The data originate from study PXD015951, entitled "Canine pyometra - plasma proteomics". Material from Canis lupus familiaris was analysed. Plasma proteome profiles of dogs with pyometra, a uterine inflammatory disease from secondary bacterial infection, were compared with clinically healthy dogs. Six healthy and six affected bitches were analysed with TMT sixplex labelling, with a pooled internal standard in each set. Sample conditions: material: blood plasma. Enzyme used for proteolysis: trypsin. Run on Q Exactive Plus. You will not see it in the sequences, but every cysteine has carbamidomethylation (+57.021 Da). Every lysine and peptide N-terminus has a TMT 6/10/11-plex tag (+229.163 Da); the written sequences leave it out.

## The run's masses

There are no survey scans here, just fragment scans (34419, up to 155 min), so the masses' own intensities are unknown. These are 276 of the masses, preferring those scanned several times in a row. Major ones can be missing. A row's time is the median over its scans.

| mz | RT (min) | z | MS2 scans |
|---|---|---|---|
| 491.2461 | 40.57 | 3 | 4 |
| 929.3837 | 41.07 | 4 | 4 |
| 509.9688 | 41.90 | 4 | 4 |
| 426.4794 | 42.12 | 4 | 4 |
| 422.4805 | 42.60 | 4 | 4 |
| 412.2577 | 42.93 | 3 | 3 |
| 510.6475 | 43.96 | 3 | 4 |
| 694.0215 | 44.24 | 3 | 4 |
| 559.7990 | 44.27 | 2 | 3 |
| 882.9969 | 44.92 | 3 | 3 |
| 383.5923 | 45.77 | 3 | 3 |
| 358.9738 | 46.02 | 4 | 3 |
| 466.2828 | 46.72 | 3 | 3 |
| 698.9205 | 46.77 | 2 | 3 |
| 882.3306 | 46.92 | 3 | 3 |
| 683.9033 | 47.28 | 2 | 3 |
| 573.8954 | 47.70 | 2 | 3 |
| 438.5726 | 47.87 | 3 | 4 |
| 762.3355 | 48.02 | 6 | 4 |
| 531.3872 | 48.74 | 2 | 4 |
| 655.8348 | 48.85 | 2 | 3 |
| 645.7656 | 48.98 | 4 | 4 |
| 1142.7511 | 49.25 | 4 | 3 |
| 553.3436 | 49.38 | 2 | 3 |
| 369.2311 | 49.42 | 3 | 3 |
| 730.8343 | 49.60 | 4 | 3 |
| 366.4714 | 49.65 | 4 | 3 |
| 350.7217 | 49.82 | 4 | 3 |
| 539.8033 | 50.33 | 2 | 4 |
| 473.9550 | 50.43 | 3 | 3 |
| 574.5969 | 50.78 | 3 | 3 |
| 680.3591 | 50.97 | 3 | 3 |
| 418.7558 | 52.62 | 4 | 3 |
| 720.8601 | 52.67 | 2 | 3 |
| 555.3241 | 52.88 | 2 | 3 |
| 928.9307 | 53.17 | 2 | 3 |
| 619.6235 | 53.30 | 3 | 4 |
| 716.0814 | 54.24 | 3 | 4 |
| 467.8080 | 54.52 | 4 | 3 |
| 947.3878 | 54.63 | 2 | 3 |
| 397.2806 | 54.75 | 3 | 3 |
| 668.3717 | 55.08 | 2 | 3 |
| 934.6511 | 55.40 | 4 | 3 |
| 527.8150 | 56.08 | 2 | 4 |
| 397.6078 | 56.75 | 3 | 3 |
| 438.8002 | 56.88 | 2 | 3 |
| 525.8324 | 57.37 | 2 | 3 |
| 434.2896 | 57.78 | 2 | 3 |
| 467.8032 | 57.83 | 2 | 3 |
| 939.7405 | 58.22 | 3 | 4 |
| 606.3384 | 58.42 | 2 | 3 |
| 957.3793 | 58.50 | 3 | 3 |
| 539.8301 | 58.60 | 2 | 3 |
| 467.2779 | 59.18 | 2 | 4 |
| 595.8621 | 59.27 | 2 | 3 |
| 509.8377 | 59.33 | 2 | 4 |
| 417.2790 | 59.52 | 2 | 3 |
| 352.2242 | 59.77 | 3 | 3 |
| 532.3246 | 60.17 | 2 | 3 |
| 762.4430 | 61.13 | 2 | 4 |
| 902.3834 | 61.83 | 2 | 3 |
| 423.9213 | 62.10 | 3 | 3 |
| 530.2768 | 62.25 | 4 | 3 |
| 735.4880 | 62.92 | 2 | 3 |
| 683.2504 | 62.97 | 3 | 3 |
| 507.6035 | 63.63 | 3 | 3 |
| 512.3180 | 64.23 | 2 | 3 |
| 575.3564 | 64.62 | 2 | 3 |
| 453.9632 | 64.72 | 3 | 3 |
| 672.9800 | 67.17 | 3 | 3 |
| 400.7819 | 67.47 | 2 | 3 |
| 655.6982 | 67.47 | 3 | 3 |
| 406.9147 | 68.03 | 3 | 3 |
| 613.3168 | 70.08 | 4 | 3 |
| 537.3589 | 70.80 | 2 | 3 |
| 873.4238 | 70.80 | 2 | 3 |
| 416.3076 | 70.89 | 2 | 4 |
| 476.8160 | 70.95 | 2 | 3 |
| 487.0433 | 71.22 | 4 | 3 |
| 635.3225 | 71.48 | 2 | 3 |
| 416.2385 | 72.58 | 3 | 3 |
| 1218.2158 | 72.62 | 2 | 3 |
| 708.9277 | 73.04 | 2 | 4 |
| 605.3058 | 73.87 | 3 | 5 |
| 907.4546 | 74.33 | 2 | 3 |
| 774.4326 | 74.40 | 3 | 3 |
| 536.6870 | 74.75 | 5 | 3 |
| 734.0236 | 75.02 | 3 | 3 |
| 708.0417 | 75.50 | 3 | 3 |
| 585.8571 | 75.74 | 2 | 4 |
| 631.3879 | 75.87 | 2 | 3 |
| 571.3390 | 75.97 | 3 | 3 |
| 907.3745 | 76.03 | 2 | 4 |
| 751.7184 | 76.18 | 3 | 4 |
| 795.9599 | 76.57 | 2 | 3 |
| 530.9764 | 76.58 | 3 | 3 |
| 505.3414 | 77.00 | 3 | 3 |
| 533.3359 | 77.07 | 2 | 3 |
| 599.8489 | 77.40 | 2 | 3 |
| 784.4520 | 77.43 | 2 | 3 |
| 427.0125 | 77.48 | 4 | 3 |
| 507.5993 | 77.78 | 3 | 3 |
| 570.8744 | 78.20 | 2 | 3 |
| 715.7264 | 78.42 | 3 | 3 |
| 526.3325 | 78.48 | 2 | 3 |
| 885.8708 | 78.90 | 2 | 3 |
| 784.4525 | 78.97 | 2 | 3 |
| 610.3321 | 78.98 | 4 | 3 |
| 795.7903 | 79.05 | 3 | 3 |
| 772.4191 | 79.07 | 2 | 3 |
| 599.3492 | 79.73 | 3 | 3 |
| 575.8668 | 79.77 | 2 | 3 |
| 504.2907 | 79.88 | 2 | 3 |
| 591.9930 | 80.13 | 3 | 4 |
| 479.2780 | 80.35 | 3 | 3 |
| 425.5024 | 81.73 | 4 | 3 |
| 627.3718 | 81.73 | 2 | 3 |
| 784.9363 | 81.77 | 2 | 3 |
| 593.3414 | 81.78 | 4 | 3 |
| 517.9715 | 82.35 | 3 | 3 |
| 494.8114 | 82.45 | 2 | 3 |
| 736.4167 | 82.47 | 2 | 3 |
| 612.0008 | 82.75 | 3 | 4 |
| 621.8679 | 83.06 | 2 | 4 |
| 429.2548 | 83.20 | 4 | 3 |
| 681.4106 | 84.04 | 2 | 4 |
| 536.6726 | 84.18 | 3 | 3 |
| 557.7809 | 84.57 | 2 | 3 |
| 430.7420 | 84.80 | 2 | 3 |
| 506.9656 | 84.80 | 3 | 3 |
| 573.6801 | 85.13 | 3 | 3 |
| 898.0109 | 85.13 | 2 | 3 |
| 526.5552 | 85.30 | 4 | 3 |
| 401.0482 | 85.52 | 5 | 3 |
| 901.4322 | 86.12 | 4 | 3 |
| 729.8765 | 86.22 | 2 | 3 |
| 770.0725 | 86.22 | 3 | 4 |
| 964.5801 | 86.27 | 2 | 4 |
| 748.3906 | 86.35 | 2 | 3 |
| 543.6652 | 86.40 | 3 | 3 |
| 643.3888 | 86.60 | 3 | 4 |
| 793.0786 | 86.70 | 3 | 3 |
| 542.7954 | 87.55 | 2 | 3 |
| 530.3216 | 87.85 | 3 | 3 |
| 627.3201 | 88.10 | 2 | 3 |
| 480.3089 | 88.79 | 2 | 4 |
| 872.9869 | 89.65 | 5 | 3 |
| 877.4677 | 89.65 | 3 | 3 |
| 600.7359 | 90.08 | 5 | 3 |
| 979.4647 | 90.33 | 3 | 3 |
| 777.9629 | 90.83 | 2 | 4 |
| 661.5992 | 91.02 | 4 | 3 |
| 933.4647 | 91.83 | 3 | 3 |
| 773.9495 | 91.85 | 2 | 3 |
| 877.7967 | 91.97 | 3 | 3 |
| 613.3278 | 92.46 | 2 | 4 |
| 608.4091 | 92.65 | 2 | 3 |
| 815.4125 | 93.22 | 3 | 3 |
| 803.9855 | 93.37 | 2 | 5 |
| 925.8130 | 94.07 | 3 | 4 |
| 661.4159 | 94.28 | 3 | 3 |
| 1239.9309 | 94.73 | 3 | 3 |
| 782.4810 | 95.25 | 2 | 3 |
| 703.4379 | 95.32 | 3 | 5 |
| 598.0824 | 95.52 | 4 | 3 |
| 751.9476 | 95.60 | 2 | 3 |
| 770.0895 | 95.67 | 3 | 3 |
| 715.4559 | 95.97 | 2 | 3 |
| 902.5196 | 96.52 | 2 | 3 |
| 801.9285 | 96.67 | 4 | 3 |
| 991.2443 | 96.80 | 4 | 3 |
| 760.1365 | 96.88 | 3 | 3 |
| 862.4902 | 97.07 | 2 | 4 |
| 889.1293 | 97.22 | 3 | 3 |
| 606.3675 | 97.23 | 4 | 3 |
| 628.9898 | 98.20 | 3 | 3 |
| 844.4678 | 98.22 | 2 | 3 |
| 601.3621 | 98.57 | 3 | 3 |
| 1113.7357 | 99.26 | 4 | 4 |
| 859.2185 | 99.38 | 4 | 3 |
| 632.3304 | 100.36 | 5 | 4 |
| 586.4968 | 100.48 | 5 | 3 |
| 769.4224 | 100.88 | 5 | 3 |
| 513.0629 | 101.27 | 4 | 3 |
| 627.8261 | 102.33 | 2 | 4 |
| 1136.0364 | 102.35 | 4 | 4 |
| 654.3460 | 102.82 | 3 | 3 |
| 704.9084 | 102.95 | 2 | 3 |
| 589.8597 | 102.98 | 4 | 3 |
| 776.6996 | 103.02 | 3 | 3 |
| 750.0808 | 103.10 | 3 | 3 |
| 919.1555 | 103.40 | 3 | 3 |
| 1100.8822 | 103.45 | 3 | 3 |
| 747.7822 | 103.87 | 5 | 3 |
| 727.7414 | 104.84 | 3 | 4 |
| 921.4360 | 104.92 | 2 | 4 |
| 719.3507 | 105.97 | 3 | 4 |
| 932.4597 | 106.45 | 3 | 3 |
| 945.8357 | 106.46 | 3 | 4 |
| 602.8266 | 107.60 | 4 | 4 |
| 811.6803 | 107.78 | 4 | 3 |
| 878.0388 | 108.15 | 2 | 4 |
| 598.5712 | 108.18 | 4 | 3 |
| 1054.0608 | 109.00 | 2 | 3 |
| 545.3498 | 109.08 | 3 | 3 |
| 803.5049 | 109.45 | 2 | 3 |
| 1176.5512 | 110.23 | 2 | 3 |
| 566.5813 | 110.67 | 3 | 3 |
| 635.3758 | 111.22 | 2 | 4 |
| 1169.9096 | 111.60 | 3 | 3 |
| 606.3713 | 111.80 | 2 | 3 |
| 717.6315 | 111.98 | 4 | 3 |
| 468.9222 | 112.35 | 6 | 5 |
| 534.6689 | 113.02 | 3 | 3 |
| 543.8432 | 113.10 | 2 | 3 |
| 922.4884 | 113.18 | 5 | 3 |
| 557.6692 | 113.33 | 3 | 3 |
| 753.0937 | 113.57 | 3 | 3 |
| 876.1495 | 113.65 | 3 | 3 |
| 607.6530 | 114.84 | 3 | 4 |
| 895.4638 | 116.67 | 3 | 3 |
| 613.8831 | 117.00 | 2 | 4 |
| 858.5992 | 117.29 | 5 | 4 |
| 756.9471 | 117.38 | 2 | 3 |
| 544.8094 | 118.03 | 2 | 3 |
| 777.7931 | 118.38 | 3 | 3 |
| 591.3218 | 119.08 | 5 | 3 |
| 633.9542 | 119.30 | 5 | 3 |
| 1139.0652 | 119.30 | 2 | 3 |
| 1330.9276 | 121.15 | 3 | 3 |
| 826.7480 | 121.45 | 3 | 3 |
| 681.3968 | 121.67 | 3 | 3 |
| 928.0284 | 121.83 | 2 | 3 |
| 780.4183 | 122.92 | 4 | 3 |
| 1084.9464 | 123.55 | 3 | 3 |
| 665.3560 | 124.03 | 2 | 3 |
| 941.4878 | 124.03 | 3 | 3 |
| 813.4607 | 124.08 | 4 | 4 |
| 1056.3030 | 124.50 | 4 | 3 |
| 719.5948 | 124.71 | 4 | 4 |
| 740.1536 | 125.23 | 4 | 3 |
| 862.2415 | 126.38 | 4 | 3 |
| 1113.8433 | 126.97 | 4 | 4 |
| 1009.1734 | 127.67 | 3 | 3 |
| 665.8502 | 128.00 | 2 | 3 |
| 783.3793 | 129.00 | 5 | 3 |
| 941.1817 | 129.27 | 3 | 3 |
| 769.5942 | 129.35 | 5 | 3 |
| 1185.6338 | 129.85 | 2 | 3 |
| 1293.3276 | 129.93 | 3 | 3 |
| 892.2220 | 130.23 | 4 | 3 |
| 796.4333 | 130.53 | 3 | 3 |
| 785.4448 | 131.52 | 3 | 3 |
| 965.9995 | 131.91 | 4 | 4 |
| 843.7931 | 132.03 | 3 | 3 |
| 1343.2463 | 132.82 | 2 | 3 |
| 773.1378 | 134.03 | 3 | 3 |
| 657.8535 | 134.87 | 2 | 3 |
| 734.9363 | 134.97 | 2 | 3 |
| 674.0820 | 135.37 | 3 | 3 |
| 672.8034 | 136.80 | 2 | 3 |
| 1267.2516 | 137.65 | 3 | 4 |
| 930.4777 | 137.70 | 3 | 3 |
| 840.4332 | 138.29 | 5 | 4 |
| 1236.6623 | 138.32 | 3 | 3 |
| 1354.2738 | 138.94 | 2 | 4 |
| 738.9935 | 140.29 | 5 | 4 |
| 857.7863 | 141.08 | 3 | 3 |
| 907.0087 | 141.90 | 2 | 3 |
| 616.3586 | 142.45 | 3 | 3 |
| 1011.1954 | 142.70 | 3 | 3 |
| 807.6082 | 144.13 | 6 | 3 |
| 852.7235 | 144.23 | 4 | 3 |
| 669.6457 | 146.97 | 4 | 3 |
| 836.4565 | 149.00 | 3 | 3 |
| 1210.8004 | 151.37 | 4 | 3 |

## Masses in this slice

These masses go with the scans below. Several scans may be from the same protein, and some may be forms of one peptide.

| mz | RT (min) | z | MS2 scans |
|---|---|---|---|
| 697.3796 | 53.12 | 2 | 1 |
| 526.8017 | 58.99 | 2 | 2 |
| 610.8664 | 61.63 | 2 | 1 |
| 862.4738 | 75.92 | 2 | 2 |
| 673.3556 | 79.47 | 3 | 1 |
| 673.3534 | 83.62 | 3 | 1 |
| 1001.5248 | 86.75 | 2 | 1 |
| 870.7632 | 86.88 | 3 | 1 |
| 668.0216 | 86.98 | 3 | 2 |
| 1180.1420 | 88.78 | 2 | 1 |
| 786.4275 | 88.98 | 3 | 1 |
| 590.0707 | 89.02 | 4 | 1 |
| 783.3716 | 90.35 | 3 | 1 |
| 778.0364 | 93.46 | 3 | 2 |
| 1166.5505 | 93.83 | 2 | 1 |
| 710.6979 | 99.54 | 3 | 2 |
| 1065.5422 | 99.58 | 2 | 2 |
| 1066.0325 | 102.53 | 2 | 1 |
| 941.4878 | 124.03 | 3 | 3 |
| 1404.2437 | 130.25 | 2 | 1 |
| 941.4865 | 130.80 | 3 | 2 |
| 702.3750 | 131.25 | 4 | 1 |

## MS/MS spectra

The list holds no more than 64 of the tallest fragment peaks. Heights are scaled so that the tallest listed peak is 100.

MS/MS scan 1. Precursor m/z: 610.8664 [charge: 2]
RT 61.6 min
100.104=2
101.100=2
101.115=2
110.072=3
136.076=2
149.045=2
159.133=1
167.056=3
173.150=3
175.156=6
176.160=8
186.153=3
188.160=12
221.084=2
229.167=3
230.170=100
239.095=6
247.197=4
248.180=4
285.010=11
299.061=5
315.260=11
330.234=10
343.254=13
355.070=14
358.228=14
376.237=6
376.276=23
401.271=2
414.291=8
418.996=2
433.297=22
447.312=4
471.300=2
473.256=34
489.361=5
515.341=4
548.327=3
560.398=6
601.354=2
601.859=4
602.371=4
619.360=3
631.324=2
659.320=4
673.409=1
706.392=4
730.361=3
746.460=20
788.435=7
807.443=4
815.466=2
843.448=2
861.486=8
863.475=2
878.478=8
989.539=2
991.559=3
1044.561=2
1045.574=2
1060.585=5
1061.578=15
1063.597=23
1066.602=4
Best candidate: IATSADGK, 0.99
Matched peaks:
376.276,y1
433.297,y2
548.327,y3
619.360,y4
706.392,y5
807.443,y6
878.478,y7
343.254,b1
414.291,b2
515.341,b3
602.371,b4
673.409,b5
788.435,b6
601.354,y4-H2O
315.260,a1
601.859,precursor-H2O^2+
230.170,whole tag

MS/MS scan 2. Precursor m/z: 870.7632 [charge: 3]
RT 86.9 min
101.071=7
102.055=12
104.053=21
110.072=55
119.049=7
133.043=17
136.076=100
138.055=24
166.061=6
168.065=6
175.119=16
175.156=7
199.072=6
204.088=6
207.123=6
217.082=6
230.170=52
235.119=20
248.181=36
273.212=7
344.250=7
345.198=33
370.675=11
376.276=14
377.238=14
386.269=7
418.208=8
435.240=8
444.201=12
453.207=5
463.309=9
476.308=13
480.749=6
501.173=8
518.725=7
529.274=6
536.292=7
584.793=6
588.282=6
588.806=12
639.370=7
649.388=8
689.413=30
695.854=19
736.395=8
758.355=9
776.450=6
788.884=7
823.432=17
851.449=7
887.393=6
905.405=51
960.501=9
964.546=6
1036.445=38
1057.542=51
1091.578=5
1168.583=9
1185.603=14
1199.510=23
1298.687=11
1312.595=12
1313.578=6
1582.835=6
Best candidate: N(+0.98)GGETSEMYLIQPHSSITPYR, 0.99
Matched peaks:
175.119,y1
435.240,y3
736.395,y6
823.432,y7
480.749,y8^2+
1057.542,y9
529.274,y9^2+
1185.603,y10
1298.687,y11
345.198,b1
588.282,b4
905.405,b7
1036.445,b8
1199.510,b9
1312.595,b10
418.208,y3-NH3
1168.583,y10-NH3
584.793,y10-NH3^2+
758.355,b6-H2O
887.393,b7-H2O
199.072,internal SE-H2O
207.123,internal PH-CO
217.082,internal SE
235.119,internal PH
101.071,imm Q
102.055,imm E
104.053,imm M
110.072,imm H
136.076,imm Y
230.170,whole tag

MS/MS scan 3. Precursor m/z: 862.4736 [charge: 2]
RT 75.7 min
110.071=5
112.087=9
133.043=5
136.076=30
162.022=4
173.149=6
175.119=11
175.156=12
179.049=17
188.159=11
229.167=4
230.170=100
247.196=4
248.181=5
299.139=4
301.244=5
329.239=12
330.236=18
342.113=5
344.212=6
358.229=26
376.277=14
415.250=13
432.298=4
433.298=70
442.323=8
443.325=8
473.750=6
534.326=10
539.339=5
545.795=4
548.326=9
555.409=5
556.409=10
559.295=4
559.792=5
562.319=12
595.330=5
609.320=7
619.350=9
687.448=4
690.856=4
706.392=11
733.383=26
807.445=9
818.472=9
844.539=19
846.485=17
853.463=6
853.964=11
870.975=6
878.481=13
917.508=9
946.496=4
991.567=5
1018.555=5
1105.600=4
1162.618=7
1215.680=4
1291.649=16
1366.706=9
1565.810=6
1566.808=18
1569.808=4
Relative to scan 1, the neutral mass is about 503.21 Da heavier. The peaks in common include that scan's y1, y2, y3, y5, y6 and y7. Shifted by that mass: scan 1's b2 to 917.508 (b7 here), b3 to 1018.555 (b8 here), b4 to 1105.600 (b9 here), b6 to 1291.649 (b11 here).
Best candidate: QGFGNIATSADGK, 0.99
Matched peaks:
376.277,y1
433.298,y2
548.326,y3
706.392,y5
807.445,y6
878.481,y7
991.567,y8
1162.618,y10
1366.706,y12
358.229,b1
415.250,b2
562.319,b3
619.350,b4
733.383,b5
917.508,b7
1018.555,b8
1105.600,b9
1291.649,b11
330.236,a1
534.326,a3
853.463,precursor-H2O^2+
853.964,precursor-NH3^2+
230.170,whole tag

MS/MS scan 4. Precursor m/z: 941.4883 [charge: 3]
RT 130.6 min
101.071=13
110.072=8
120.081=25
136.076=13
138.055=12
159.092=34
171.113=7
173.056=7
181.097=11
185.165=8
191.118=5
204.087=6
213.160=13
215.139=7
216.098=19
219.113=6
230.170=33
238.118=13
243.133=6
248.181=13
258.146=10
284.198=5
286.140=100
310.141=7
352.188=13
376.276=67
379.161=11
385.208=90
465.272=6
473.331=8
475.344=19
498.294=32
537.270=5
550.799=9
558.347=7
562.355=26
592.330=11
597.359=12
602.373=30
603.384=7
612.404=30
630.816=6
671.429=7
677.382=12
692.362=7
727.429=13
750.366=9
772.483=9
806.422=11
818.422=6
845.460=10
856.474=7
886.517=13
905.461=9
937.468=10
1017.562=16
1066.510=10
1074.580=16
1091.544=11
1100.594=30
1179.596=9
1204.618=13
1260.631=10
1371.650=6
Best candidate: ISQLTNMGP(+15.99)TELLIEMEDWK, 0.90
Matched peaks:
376.276,y1
562.355,y2
677.382,y3
806.422,y4
937.468,y5
1066.510,y6
1179.596,y7
818.422,y11^2+
558.347,b3
671.429,b4
772.483,b5
886.517,b6
1017.562,b7
1074.580,b8
101.071,imm Q
159.092,imm W
230.170,whole tag

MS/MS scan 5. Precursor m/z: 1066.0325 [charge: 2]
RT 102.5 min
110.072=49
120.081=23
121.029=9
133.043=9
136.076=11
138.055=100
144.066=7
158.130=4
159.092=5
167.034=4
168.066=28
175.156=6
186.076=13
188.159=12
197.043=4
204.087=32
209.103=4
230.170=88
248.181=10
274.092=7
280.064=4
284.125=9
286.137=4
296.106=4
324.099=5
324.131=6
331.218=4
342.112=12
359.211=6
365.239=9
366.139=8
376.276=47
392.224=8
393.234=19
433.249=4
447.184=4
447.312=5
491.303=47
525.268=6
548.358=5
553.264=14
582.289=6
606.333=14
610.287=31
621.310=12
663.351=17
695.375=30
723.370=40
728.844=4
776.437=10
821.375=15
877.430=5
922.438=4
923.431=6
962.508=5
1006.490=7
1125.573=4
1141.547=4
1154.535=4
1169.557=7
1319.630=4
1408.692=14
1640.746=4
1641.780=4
Best candidate: YCGLPGEYWLGN(+0.98)DK, 0.99
Matched peaks:
376.276,y1
491.303,y2
606.333,y3
663.351,y4
776.437,y5
962.508,y6
1125.573,y7
1408.692,y10
393.234,b1
553.264,b2
610.287,b3
723.370,b4
1006.490,b7
1169.557,b8
1640.746,b12
365.239,a1
525.268,a2
582.289,a3
695.375,a4
284.125,internal PGE
447.184,internal PGEY
133.043,imm C(cam)
136.076,imm Y
159.092,imm W
230.170,whole tag

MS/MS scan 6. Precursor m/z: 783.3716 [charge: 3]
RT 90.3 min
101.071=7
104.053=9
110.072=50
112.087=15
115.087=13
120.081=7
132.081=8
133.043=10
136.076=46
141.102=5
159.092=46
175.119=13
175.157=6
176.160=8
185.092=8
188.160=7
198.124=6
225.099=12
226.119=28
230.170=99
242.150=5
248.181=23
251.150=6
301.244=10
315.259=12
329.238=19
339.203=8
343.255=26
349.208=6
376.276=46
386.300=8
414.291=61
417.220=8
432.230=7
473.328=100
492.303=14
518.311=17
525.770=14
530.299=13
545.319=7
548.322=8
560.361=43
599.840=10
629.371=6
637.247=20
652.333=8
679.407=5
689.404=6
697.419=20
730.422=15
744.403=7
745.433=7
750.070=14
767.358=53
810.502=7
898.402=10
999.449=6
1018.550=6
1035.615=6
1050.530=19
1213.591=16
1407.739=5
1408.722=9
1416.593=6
Best candidate: VYCDMTTDSGGW(+15.99)TVIQNR, 0.85 or VYCDM(+15.99)TTDSGGWTVIQNR, 0.10
The site of the modification is ambiguous.
Matched peaks under the best match:
175.119,y1
417.220,y3
530.299,y4
629.371,y5
730.422,y6
329.238,b1
492.303,b2
652.333,b3
767.358,b4
898.402,b5
999.449,b6
1416.593,b11
301.244,a1
101.071,imm Q
104.053,imm M
112.087,imm R-NH3
133.043,imm C(cam)
136.076,imm Y
159.092,imm W
230.170,whole tag

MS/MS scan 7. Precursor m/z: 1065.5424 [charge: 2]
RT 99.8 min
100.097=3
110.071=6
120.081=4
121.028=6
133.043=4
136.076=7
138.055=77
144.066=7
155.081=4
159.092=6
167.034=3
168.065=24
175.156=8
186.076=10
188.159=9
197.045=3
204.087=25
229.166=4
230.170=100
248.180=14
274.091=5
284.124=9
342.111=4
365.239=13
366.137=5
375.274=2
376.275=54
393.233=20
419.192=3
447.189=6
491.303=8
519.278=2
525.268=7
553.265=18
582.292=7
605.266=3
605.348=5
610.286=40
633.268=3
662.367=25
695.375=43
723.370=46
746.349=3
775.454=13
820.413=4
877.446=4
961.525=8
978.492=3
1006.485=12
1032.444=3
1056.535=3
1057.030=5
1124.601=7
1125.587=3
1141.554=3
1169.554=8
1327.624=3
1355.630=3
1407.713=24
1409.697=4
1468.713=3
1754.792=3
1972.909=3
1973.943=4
Relative to scan 5, the neutral mass is about 0.98 Da lighter. Recurring here: that scan's b1, b2, b3, b4, b7, b8, y1 and y2. Moved by the same mass: scan 5's y3 to 605.348, y4 to 662.367, y5 to 775.454, y6 to 961.525, y7 to 1124.601.
Best candidate: YCGLPGEYWLGNDK, 0.99
Matched peaks:
376.275,y1
491.303,y2
605.348,y3
662.367,y4
775.454,y5
961.525,y6
1124.601,y7
1407.713,y10
393.233,b1
553.265,b2
610.286,b3
723.370,b4
877.446,b6
1006.485,b7
1169.554,b8
1355.630,b9
1468.713,b10
1754.792,b13
365.239,a1
525.268,a2
582.292,a3
695.375,a4
978.492,a7
1141.554,a8
1056.535,precursor-H2O^2+
1057.030,precursor-NH3^2+
155.081,internal PG
284.124,internal PGE
447.189,internal PGEY
633.268,internal PGEYW
746.349,internal PGEYWL
133.043,imm C(cam)
136.076,imm Y
159.092,imm W
230.170,whole tag

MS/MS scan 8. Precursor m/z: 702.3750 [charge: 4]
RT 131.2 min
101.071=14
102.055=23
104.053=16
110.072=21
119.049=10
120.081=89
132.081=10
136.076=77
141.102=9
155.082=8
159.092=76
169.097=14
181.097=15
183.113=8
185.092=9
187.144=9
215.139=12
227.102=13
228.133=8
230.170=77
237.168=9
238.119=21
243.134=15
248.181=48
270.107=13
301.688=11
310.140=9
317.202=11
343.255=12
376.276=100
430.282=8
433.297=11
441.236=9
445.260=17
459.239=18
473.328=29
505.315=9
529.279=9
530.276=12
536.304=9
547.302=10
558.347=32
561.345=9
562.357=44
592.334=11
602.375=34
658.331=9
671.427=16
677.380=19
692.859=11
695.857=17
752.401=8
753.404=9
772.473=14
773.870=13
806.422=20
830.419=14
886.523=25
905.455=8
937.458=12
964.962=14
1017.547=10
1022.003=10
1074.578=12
Against scan 4, the neutral mass is about 15.97 Da lighter. The peaks in common include scan 4's b6, b7, b8, y1, y2, y3, y4 and y5.
Best candidate: ISQLTNMGPTELLIEMEDWK, 0.99
Matched peaks:
376.276,y1
562.357,y2
677.380,y3
806.422,y4
937.458,y5
343.255,b1
430.282,b2
558.347,b3
671.427,b4
772.473,b5
886.523,b6
1017.547,b7
1074.578,b8
441.236,internal PTEL
101.071,imm Q
102.055,imm E
104.053,imm M
159.092,imm W
230.170,whole tag

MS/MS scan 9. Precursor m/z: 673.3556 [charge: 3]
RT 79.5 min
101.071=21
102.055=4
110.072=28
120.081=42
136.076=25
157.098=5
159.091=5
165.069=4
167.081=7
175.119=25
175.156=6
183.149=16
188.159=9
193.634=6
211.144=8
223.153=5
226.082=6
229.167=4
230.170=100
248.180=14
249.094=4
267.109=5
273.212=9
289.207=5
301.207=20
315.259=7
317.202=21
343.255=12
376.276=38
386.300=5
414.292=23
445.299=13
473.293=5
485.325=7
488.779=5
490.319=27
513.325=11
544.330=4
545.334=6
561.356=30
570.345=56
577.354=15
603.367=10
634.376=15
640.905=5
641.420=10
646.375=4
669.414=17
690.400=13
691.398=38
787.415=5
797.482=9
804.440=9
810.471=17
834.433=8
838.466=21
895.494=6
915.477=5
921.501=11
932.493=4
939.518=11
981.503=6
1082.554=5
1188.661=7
Best candidate: ALYGGFTM(+15.99)QNEANK, 0.99
Matched peaks:
376.276,y1
490.319,y2
561.356,y3
690.400,y4
804.440,y5
932.493,y6
301.207,b1
414.292,b2
577.354,b3
634.376,b4
691.398,b5
838.466,b6
939.518,b7
473.293,y2-NH3
544.330,y3-NH3
787.415,y5-NH3
915.477,y6-NH3
921.501,b7-H2O
273.212,a1
386.300,a2
810.471,a6
101.071,imm Q
102.055,imm E
120.081,imm F
136.076,imm Y
230.170,whole tag

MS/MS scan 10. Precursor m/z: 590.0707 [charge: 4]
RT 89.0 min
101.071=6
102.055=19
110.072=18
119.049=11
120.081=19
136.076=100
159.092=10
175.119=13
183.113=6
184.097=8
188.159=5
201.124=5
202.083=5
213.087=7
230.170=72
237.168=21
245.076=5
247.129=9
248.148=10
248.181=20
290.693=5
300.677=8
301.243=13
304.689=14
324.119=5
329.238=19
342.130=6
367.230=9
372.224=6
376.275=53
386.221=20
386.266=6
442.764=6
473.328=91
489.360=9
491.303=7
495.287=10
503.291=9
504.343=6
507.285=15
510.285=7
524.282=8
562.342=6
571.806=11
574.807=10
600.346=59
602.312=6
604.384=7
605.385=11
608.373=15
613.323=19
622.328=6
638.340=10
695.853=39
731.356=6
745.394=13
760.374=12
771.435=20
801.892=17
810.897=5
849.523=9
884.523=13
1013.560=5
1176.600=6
Best candidate: HQLYIEETVTSNIPTNLR, 0.99
Matched peaks:
175.119,y1
503.291,y4
600.346,y5
300.677,y5^2+
367.230,b1
495.287,b2
248.148,b2^2+
608.373,b3
304.689,b3^2+
771.435,b4
386.221,b4^2+
884.523,b5
442.764,b5^2+
1013.560,b6
507.285,b6^2+
571.806,b7^2+
622.328,b8^2+
613.323,b8-H2O^2+
101.071,imm Q
102.055,imm E
110.072,imm H
136.076,imm Y
230.170,whole tag

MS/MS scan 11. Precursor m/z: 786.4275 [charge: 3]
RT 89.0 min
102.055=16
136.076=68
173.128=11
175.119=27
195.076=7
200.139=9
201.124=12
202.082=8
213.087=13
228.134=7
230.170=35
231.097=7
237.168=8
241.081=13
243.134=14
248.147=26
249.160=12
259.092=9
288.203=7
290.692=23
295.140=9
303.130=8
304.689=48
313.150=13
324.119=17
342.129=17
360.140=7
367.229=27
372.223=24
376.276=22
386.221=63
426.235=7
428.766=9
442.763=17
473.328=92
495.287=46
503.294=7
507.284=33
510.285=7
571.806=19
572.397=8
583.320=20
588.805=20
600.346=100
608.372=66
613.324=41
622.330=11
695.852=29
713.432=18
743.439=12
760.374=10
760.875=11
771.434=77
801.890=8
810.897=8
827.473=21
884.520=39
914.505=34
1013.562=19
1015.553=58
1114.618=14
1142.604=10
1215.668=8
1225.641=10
Same neutral mass as scan 10, in a different charge state and at about the same time. Recurring here: that scan's b5^2+, b6, b6^2+, b7^2+, b8^2+, y1, y4 and y5.
Best candidate: HQLYIEETVTSNIPTNLR, 0.99
Matched peaks:
175.119,y1
288.203,y2
503.294,y4
600.346,y5
713.432,y6
827.473,y7
914.505,y8
1015.553,y9
1114.618,y10
1215.668,y11
367.229,b1
495.287,b2
248.147,b2^2+
608.372,b3
304.689,b3^2+
771.434,b4
386.221,b4^2+
884.520,b5
442.763,b5^2+
1013.562,b6
507.284,b6^2+
1142.604,b7
571.806,b7^2+
622.330,b8^2+
583.320,y5-NH3
1225.641,b8-H2O
613.324,b8-H2O^2+
743.439,a4
173.128,internal TV-CO
200.139,internal NI-CO
201.124,internal TV
202.082,internal SN
213.087,internal ET-H2O
228.134,internal NI
231.097,internal ET
241.081,internal EE-H2O
243.134,internal IE
259.092,internal EE
295.140,internal PTN-H2O
303.130,internal TSN
313.150,internal PTN
342.129,internal EET-H2O
360.140,internal EET
426.235,internal NIPT
102.055,imm E
136.076,imm Y
230.170,whole tag

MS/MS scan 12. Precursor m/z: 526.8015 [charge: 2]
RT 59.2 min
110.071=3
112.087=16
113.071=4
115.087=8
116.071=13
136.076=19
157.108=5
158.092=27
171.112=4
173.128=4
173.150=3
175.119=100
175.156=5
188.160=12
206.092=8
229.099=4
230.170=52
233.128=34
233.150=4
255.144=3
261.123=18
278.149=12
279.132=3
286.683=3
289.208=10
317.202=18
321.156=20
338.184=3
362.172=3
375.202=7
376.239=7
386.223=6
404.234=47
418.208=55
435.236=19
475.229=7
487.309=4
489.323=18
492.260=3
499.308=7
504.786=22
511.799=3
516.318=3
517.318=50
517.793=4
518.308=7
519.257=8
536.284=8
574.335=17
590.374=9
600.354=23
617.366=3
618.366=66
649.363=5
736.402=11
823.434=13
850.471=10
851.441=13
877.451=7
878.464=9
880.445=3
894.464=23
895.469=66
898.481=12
Relative to scan 2, the neutral mass is about 1557.68 Da lighter. Shared peaks include that scan's y1, y3 and y6.
Best candidate: SSITPYR, 0.99
Matched peaks:
175.119,y1
338.184,y2
435.236,y3
536.284,y4
649.363,y5
736.402,y6
317.202,b1
404.234,b2
517.318,b3
618.366,b4
157.108,y1-H2O
158.092,y1-NH3
321.156,y2-NH3
418.208,y3-NH3
519.257,y4-NH3
386.223,b2-H2O
499.308,b3-H2O
600.354,b4-H2O
289.208,a1
376.239,a2
489.323,a3
590.374,a4
517.793,precursor-H2O^2+
233.128,internal PY-CO
261.123,internal PY
362.172,internal TPY
112.087,imm R-NH3
136.076,imm Y
230.170,whole tag

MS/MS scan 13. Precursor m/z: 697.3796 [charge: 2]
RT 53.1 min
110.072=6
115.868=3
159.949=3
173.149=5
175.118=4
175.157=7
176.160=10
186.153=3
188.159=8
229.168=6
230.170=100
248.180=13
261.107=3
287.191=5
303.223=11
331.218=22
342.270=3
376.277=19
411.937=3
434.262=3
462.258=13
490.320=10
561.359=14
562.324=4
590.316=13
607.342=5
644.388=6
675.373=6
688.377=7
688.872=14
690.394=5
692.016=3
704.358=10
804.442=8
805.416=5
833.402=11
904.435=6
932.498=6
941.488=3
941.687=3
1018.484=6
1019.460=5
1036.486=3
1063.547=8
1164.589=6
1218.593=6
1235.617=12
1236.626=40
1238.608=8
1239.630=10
Compared with scan 9, the neutral mass is about 624.30 Da lighter. Recurring here: scan 9's y1, y2, y3, y4, y5 and y6.
Best candidate: TMQNEANK, 0.99
Matched peaks:
376.277,y1
490.320,y2
561.359,y3
690.394,y4
804.442,y5
932.498,y6
1063.547,y7
331.218,b1
462.258,b2
590.316,b3
704.358,b4
833.402,b5
904.435,b6
1018.484,b7
303.223,a1
434.262,a2
562.324,a3
688.377,precursor-H2O^2+
688.872,precursor-NH3^2+
230.170,whole tag

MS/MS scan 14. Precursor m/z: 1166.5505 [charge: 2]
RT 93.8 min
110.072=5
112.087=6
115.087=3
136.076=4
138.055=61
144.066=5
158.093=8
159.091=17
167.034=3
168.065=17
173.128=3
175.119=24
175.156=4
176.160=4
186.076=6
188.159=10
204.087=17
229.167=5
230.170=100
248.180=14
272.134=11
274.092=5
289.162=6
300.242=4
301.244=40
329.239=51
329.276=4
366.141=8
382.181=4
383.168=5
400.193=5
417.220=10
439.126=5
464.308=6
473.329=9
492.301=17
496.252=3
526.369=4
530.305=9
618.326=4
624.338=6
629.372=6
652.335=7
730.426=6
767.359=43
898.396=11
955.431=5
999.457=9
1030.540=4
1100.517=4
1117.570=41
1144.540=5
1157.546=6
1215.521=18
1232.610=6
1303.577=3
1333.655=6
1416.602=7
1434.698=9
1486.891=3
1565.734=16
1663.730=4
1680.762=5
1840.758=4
Compared with scan 6, this peptide measures about 16.01 Da lighter. Shared peaks include that scan's b5, b6, b11, y1, y3, y4, y5 and y6.
Best candidate: VYCDMTTDSGGWTVIQNR, 0.99
Matched peaks:
175.119,y1
289.162,y2
417.220,y3
530.305,y4
629.372,y5
730.426,y6
1030.540,y9
1117.570,y10
1232.610,y11
1333.655,y12
1434.698,y13
1565.734,y14
1680.762,y15
329.239,b1
492.301,b2
652.335,b3
767.359,b4
898.396,b5
999.457,b6
1215.521,b8
1416.602,b11
158.093,y1-NH3
272.134,y2-NH3
400.193,y3-NH3
1663.730,y15-NH3
301.244,a1
464.308,a2
624.338,a3
1157.546,precursor-H2O^2+
439.126,internal YCD
112.087,imm R-NH3
136.076,imm Y
159.091,imm W
230.170,whole tag

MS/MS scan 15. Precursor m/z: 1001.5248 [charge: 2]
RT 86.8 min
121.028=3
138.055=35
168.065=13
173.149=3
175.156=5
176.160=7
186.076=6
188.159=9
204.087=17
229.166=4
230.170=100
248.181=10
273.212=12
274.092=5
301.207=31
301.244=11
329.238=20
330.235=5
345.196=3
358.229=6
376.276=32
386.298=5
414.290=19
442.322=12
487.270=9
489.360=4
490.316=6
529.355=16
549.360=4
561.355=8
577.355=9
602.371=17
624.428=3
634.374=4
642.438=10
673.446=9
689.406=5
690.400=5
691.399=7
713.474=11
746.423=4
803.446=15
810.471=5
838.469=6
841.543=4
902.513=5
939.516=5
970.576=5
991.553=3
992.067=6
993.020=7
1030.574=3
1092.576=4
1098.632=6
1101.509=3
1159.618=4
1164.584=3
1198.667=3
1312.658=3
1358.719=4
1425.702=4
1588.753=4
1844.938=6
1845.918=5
Relative to scan 9, this peptide measures about 16.01 Da lighter. Recurring here: scan 9's b4, b5, b6, b7, y1, y2, y3 and y4.
Best candidate: ALYGGFTMQNEANK, 0.99
Matched peaks:
376.276,y1
490.316,y2
561.355,y3
690.400,y4
1164.584,y8
1425.702,y11
1588.753,y12
301.207,b1
414.290,b2
577.355,b3
634.374,b4
691.399,b5
838.469,b6
939.516,b7
1312.658,b10
273.212,a1
386.298,a2
549.360,a3
810.471,a6
993.020,precursor-NH3^2+
230.170,whole tag

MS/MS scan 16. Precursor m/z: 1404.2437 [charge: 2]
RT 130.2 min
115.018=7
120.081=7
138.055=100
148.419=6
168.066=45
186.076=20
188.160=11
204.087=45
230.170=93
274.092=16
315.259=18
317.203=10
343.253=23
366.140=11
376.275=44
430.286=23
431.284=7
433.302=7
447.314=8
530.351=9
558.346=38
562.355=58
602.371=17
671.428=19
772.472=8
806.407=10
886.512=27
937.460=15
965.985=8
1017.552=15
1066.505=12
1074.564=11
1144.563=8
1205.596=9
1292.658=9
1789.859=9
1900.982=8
Best candidate: ISQLTNMGPTELLIEMEDWK as its M+1 isotope, 0.99
Matched peaks:
376.275,y1
562.355,y2
937.460,y5
1066.505,y6
1292.658,y8
343.253,b1
430.286,b2
558.346,b3
671.428,b4
772.472,b5
886.512,b6
1017.552,b7
1074.564,b8
315.259,a1
530.351,a3
230.170,whole tag

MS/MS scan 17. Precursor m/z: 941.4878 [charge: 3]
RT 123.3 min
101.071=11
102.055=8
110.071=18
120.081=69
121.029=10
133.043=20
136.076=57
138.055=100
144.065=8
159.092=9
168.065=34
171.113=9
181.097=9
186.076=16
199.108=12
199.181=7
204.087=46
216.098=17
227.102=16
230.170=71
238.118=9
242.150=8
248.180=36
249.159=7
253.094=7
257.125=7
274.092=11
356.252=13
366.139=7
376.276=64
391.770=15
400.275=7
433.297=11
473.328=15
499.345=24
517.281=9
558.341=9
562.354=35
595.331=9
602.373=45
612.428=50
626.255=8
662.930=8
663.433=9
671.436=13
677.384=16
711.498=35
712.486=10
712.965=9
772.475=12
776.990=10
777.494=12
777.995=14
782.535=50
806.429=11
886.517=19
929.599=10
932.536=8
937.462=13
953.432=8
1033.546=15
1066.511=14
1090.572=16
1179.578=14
The same precursor as scan 4, but 7 min earlier. A modification may sit on another residue here, which would move the fragments between the two sites. The peaks in common include scan 4's b6, y1, y2, y3, y4, y5, y6 and y7.
Best candidate: ISQLTNM(+15.99)GPTELLIEMEDWK, 0.90
Matched peaks:
376.276,y1
562.354,y2
677.384,y3
806.429,y4
937.462,y5
1066.511,y6
1179.578,y7
558.341,b3
671.436,b4
772.475,b5
886.517,b6
1033.546,b7
1090.572,b8
101.071,imm Q
102.055,imm E
159.092,imm W
230.170,whole tag

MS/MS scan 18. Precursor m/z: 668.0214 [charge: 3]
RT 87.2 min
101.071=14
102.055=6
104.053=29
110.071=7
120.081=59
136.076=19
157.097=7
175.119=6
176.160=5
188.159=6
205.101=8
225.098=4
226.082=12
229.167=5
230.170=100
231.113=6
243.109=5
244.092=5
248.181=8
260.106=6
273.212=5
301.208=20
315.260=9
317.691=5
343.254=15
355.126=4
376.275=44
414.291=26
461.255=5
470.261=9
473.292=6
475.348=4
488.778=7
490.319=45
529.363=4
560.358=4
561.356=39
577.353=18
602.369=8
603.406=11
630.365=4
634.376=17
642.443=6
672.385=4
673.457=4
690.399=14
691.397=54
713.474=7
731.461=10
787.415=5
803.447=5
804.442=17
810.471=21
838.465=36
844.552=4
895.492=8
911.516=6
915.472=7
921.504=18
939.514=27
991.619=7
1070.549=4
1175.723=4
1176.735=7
The same neutral mass as scan 15, in a different charge state and at about the same time. The peaks in common include that scan's b4, b5, b6, b7, y1, y2, y3 and y4.
Best candidate: ALYGGFTMQNEANK, 0.99
Matched peaks:
376.275,y1
490.319,y2
561.356,y3
690.399,y4
804.442,y5
301.208,b1
414.291,b2
577.353,b3
634.376,b4
691.397,b5
838.465,b6
939.514,b7
1070.549,b8
473.292,y2-NH3
672.385,y4-H2O
787.415,y5-NH3
915.472,y6-NH3
921.504,b7-H2O
273.212,a1
810.471,a6
911.516,a7
226.082,internal NE-H2O
243.109,internal QN
244.092,internal NE
260.106,internal MQ
101.071,imm Q
102.055,imm E
104.053,imm M
120.081,imm F
136.076,imm Y
230.170,whole tag

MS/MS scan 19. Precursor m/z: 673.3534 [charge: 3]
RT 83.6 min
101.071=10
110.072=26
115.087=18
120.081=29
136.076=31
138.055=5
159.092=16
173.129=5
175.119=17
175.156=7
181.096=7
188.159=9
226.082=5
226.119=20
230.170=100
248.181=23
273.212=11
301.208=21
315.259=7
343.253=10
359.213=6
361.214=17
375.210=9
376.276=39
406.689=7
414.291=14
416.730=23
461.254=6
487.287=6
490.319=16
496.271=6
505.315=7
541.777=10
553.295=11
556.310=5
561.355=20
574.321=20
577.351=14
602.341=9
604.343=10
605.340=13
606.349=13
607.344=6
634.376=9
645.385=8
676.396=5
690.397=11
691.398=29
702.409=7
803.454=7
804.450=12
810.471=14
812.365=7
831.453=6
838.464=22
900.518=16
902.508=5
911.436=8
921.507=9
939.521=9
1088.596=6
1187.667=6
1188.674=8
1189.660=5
The same precursor as scan 9, but 4 min later. Recurring here: scan 9's b4, b5, b6, b7, y1, y2, y3 and y4.
Best candidate: ALYGGFTM(+15.99)QNEANK, 0.99
Matched peaks:
376.276,y1
490.319,y2
561.355,y3
690.397,y4
301.208,b1
414.291,b2
577.351,b3
634.376,b4
691.398,b5
838.464,b6
939.521,b7
921.507,b7-H2O
273.212,a1
810.471,a6
101.071,imm Q
120.081,imm F
136.076,imm Y
230.170,whole tag

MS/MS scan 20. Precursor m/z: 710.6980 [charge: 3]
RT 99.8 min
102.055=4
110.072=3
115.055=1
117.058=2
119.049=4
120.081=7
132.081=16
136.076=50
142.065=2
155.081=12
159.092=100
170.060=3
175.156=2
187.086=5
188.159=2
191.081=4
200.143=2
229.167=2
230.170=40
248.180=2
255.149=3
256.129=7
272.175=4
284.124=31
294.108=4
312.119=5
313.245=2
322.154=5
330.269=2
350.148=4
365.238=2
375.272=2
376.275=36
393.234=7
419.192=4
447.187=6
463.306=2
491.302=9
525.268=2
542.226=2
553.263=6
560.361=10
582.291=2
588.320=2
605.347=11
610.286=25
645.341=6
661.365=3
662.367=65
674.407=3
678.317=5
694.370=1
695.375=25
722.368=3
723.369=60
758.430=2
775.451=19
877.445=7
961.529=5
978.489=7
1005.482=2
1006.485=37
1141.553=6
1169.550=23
Same neutral mass as scan 7, at another charge and at about the same time. The peaks in common include scan 7's b7, b8, y1, y2, y3, y4, y5 and y6.
Best candidate: YCGLPGEYWLGNDK, 0.99
Matched peaks:
376.275,y1
491.302,y2
605.347,y3
662.367,y4
775.451,y5
961.529,y6
393.234,b1
553.263,b2
610.286,b3
723.369,b4
877.445,b6
1006.485,b7
1169.550,b8
588.320,y3-NH3
645.341,y4-NH3
758.430,y5-NH3
365.238,a1
525.268,a2
582.291,a3
695.375,a4
978.489,a7
1141.553,a8
155.081,internal PG
284.124,internal PGE
322.154,internal YW-CO
350.148,internal YW
447.187,internal PGEY
102.055,imm E
136.076,imm Y
159.092,imm W
230.170,whole tag

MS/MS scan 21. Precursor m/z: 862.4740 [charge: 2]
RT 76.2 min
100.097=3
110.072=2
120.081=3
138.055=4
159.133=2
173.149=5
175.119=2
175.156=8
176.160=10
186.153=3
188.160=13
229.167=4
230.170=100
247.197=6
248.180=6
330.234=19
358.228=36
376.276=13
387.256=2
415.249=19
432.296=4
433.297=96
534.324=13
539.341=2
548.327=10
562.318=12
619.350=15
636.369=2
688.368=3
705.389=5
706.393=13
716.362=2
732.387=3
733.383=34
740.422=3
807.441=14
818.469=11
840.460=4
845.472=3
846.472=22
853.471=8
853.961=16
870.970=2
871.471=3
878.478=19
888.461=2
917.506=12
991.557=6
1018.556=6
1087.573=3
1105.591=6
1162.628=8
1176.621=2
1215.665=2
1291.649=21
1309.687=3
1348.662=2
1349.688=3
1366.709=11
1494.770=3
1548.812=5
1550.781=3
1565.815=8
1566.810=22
Same precursor as scan 3. Shared peaks include that scan's y2, y3, y5, y6, y7, y8, y10 and y12.
Best candidate: QGFGNIATSADGK, 0.99
Matched peaks:
376.276,y1
433.297,y2
548.327,y3
706.393,y5
807.441,y6
878.478,y7
991.557,y8
1162.628,y10
1309.687,y11
1366.709,y12
358.228,b1
415.249,b2
562.318,b3
733.383,b5
846.472,b6
917.506,b7
1018.556,b8
1105.591,b9
1176.621,b10
1291.649,b11
1348.662,b12
1349.688,y12-NH3
716.362,b5-NH3
1087.573,b9-H2O
330.234,a1
387.256,a2
534.324,a3
705.389,a5
818.469,a6
853.471,precursor-H2O^2+
853.961,precursor-NH3^2+
120.081,imm F
230.170,whole tag

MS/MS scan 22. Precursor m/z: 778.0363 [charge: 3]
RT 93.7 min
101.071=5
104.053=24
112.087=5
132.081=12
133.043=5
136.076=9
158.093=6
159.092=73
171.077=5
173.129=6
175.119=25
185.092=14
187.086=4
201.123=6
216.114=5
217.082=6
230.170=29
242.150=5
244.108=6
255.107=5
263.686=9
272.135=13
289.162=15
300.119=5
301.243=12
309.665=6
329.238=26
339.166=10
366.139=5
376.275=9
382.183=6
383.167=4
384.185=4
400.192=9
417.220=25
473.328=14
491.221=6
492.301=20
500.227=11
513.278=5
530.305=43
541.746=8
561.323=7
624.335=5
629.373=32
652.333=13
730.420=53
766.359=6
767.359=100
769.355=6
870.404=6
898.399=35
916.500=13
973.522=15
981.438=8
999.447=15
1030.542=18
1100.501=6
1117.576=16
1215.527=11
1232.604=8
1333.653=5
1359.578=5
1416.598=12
Same neutral mass as scan 14, at another charge and at about the same time. The peaks in common include scan 14's y3, y4, y5, y6, y9, y10, y11 and y12.
Best candidate: VYCDMTTDSGGWTVIQNR, 0.99
Matched peaks:
175.119,y1
289.162,y2
417.220,y3
530.305,y4
629.373,y5
730.420,y6
916.500,y7
973.522,y8
1030.542,y9
1117.576,y10
1232.604,y11
1333.653,y12
329.238,b1
492.301,b2
652.333,b3
767.359,b4
898.399,b5
999.447,b6
1100.501,b7
1215.527,b8
1359.578,b10
1416.598,b11
158.093,y1-NH3
272.135,y2-NH3
400.192,y3-NH3
513.278,y4-NH3
981.438,b6-H2O
301.243,a1
624.335,a3
870.404,a5
173.129,internal TV-CO
201.123,internal TV
216.114,internal GW-CO
217.082,internal TD
242.150,internal IQ
244.108,internal GW
101.071,imm Q
104.053,imm M
112.087,imm R-NH3
133.043,imm C(cam)
136.076,imm Y
159.092,imm W
230.170,whole tag

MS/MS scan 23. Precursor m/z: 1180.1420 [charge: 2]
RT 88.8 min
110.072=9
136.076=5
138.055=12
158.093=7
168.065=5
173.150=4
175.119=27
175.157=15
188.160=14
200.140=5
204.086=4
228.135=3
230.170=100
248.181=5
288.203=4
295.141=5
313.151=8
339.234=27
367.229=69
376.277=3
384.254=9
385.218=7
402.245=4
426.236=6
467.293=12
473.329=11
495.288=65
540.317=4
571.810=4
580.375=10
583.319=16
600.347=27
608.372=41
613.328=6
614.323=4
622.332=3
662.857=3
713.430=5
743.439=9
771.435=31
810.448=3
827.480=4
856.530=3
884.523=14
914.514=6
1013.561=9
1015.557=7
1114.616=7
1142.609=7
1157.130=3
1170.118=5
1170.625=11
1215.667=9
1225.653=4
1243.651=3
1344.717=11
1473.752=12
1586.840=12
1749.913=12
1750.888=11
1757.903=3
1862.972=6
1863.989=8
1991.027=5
Best candidate: HQLYIEETVTSNIPTNLR as its M+2 isotope, 0.99
Matched peaks:
175.119,y1
288.203,y2
402.245,y3
600.347,y5
713.430,y6
827.480,y7
914.514,y8
1015.557,y9
1114.616,y10
1215.667,y11
1344.717,y12
1473.752,y13
1586.840,y14
1749.913,y15
1862.972,y16
1991.027,y17
367.229,b1
495.288,b2
608.372,b3
771.435,b4
884.523,b5
1013.561,b6
1142.609,b7
1243.651,b8
158.093,y1-NH3
385.218,y3-NH3
583.319,y5-NH3
810.448,y7-NH3
1225.653,b8-H2O
662.857,b9-H2O^2+
339.234,a1
467.293,a2
580.375,a3
743.439,a4
856.530,a5
1170.625,precursor-NH3^2+
200.140,internal NI-CO
228.135,internal NI
295.141,internal PTN-H2O
313.151,internal PTN
426.236,internal NIPT
110.072,imm H
136.076,imm Y
230.170,whole tag
1863.989,y16 isotope

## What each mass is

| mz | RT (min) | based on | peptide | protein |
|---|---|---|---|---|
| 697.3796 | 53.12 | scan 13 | TMQNEANK | FGB |
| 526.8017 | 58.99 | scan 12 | SSITPYR | FGB |
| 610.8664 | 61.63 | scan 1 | IATSADGK | FGB |
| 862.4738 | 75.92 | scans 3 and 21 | QGFGNIATSADGK | FGB |
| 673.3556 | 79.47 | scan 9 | ALYGGFTM(+15.99)QNEANK | FGB |
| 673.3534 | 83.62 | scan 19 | ALYGGFTM(+15.99)QNEANK | FGB |
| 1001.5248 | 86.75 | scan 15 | ALYGGFTMQNEANK | FGB |
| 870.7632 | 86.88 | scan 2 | N(+0.98)GGETSEMYLIQPHSSITPYR | FGB |
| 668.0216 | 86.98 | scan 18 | ALYGGFTMQNEANK | FGB |
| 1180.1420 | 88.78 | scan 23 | HQLYIEETVTSNIPTNLR as its M+2 isotope | FGB |
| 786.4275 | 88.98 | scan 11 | HQLYIEETVTSNIPTNLR | FGB |
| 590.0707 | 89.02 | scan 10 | HQLYIEETVTSNIPTNLR | FGB |
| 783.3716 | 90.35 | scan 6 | VYCDMTTDSGGW(+15.99)TVIQNR (site uncertain) | FGB |
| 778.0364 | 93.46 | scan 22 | VYCDMTTDSGGWTVIQNR | FGB |
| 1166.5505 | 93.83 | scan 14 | VYCDMTTDSGGWTVIQNR | FGB |
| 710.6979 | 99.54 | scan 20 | YCGLPGEYWLGNDK | FGB |
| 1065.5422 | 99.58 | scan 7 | YCGLPGEYWLGNDK | FGB |
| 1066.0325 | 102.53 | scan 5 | YCGLPGEYWLGN(+0.98)DK | FGB |
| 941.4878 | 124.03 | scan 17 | ISQLTNM(+15.99)GPTELLIEMEDWK | FGB |
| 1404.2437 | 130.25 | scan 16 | ISQLTNMGPTELLIEMEDWK as its M+1 isotope | FGB |
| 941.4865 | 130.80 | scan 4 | ISQLTNMGP(+15.99)TELLIEMEDWK | FGB |
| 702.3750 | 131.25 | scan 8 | ISQLTNMGPTELLIEMEDWK | FGB |

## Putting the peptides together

- Scans 1, 2, 3, 4, 5, 6, 7, 8, 9, 10, 11, 12, 13, 14, 15, 16, 17, 18, 19, 20, 21, 22 and 23: 10 peptides of Fibrinogen beta chain (FGB, A0A8C0SGZ1). These scans cover residues 183-200, 251-289, 305-317, 319-352 and 358-371 of its 495 residues.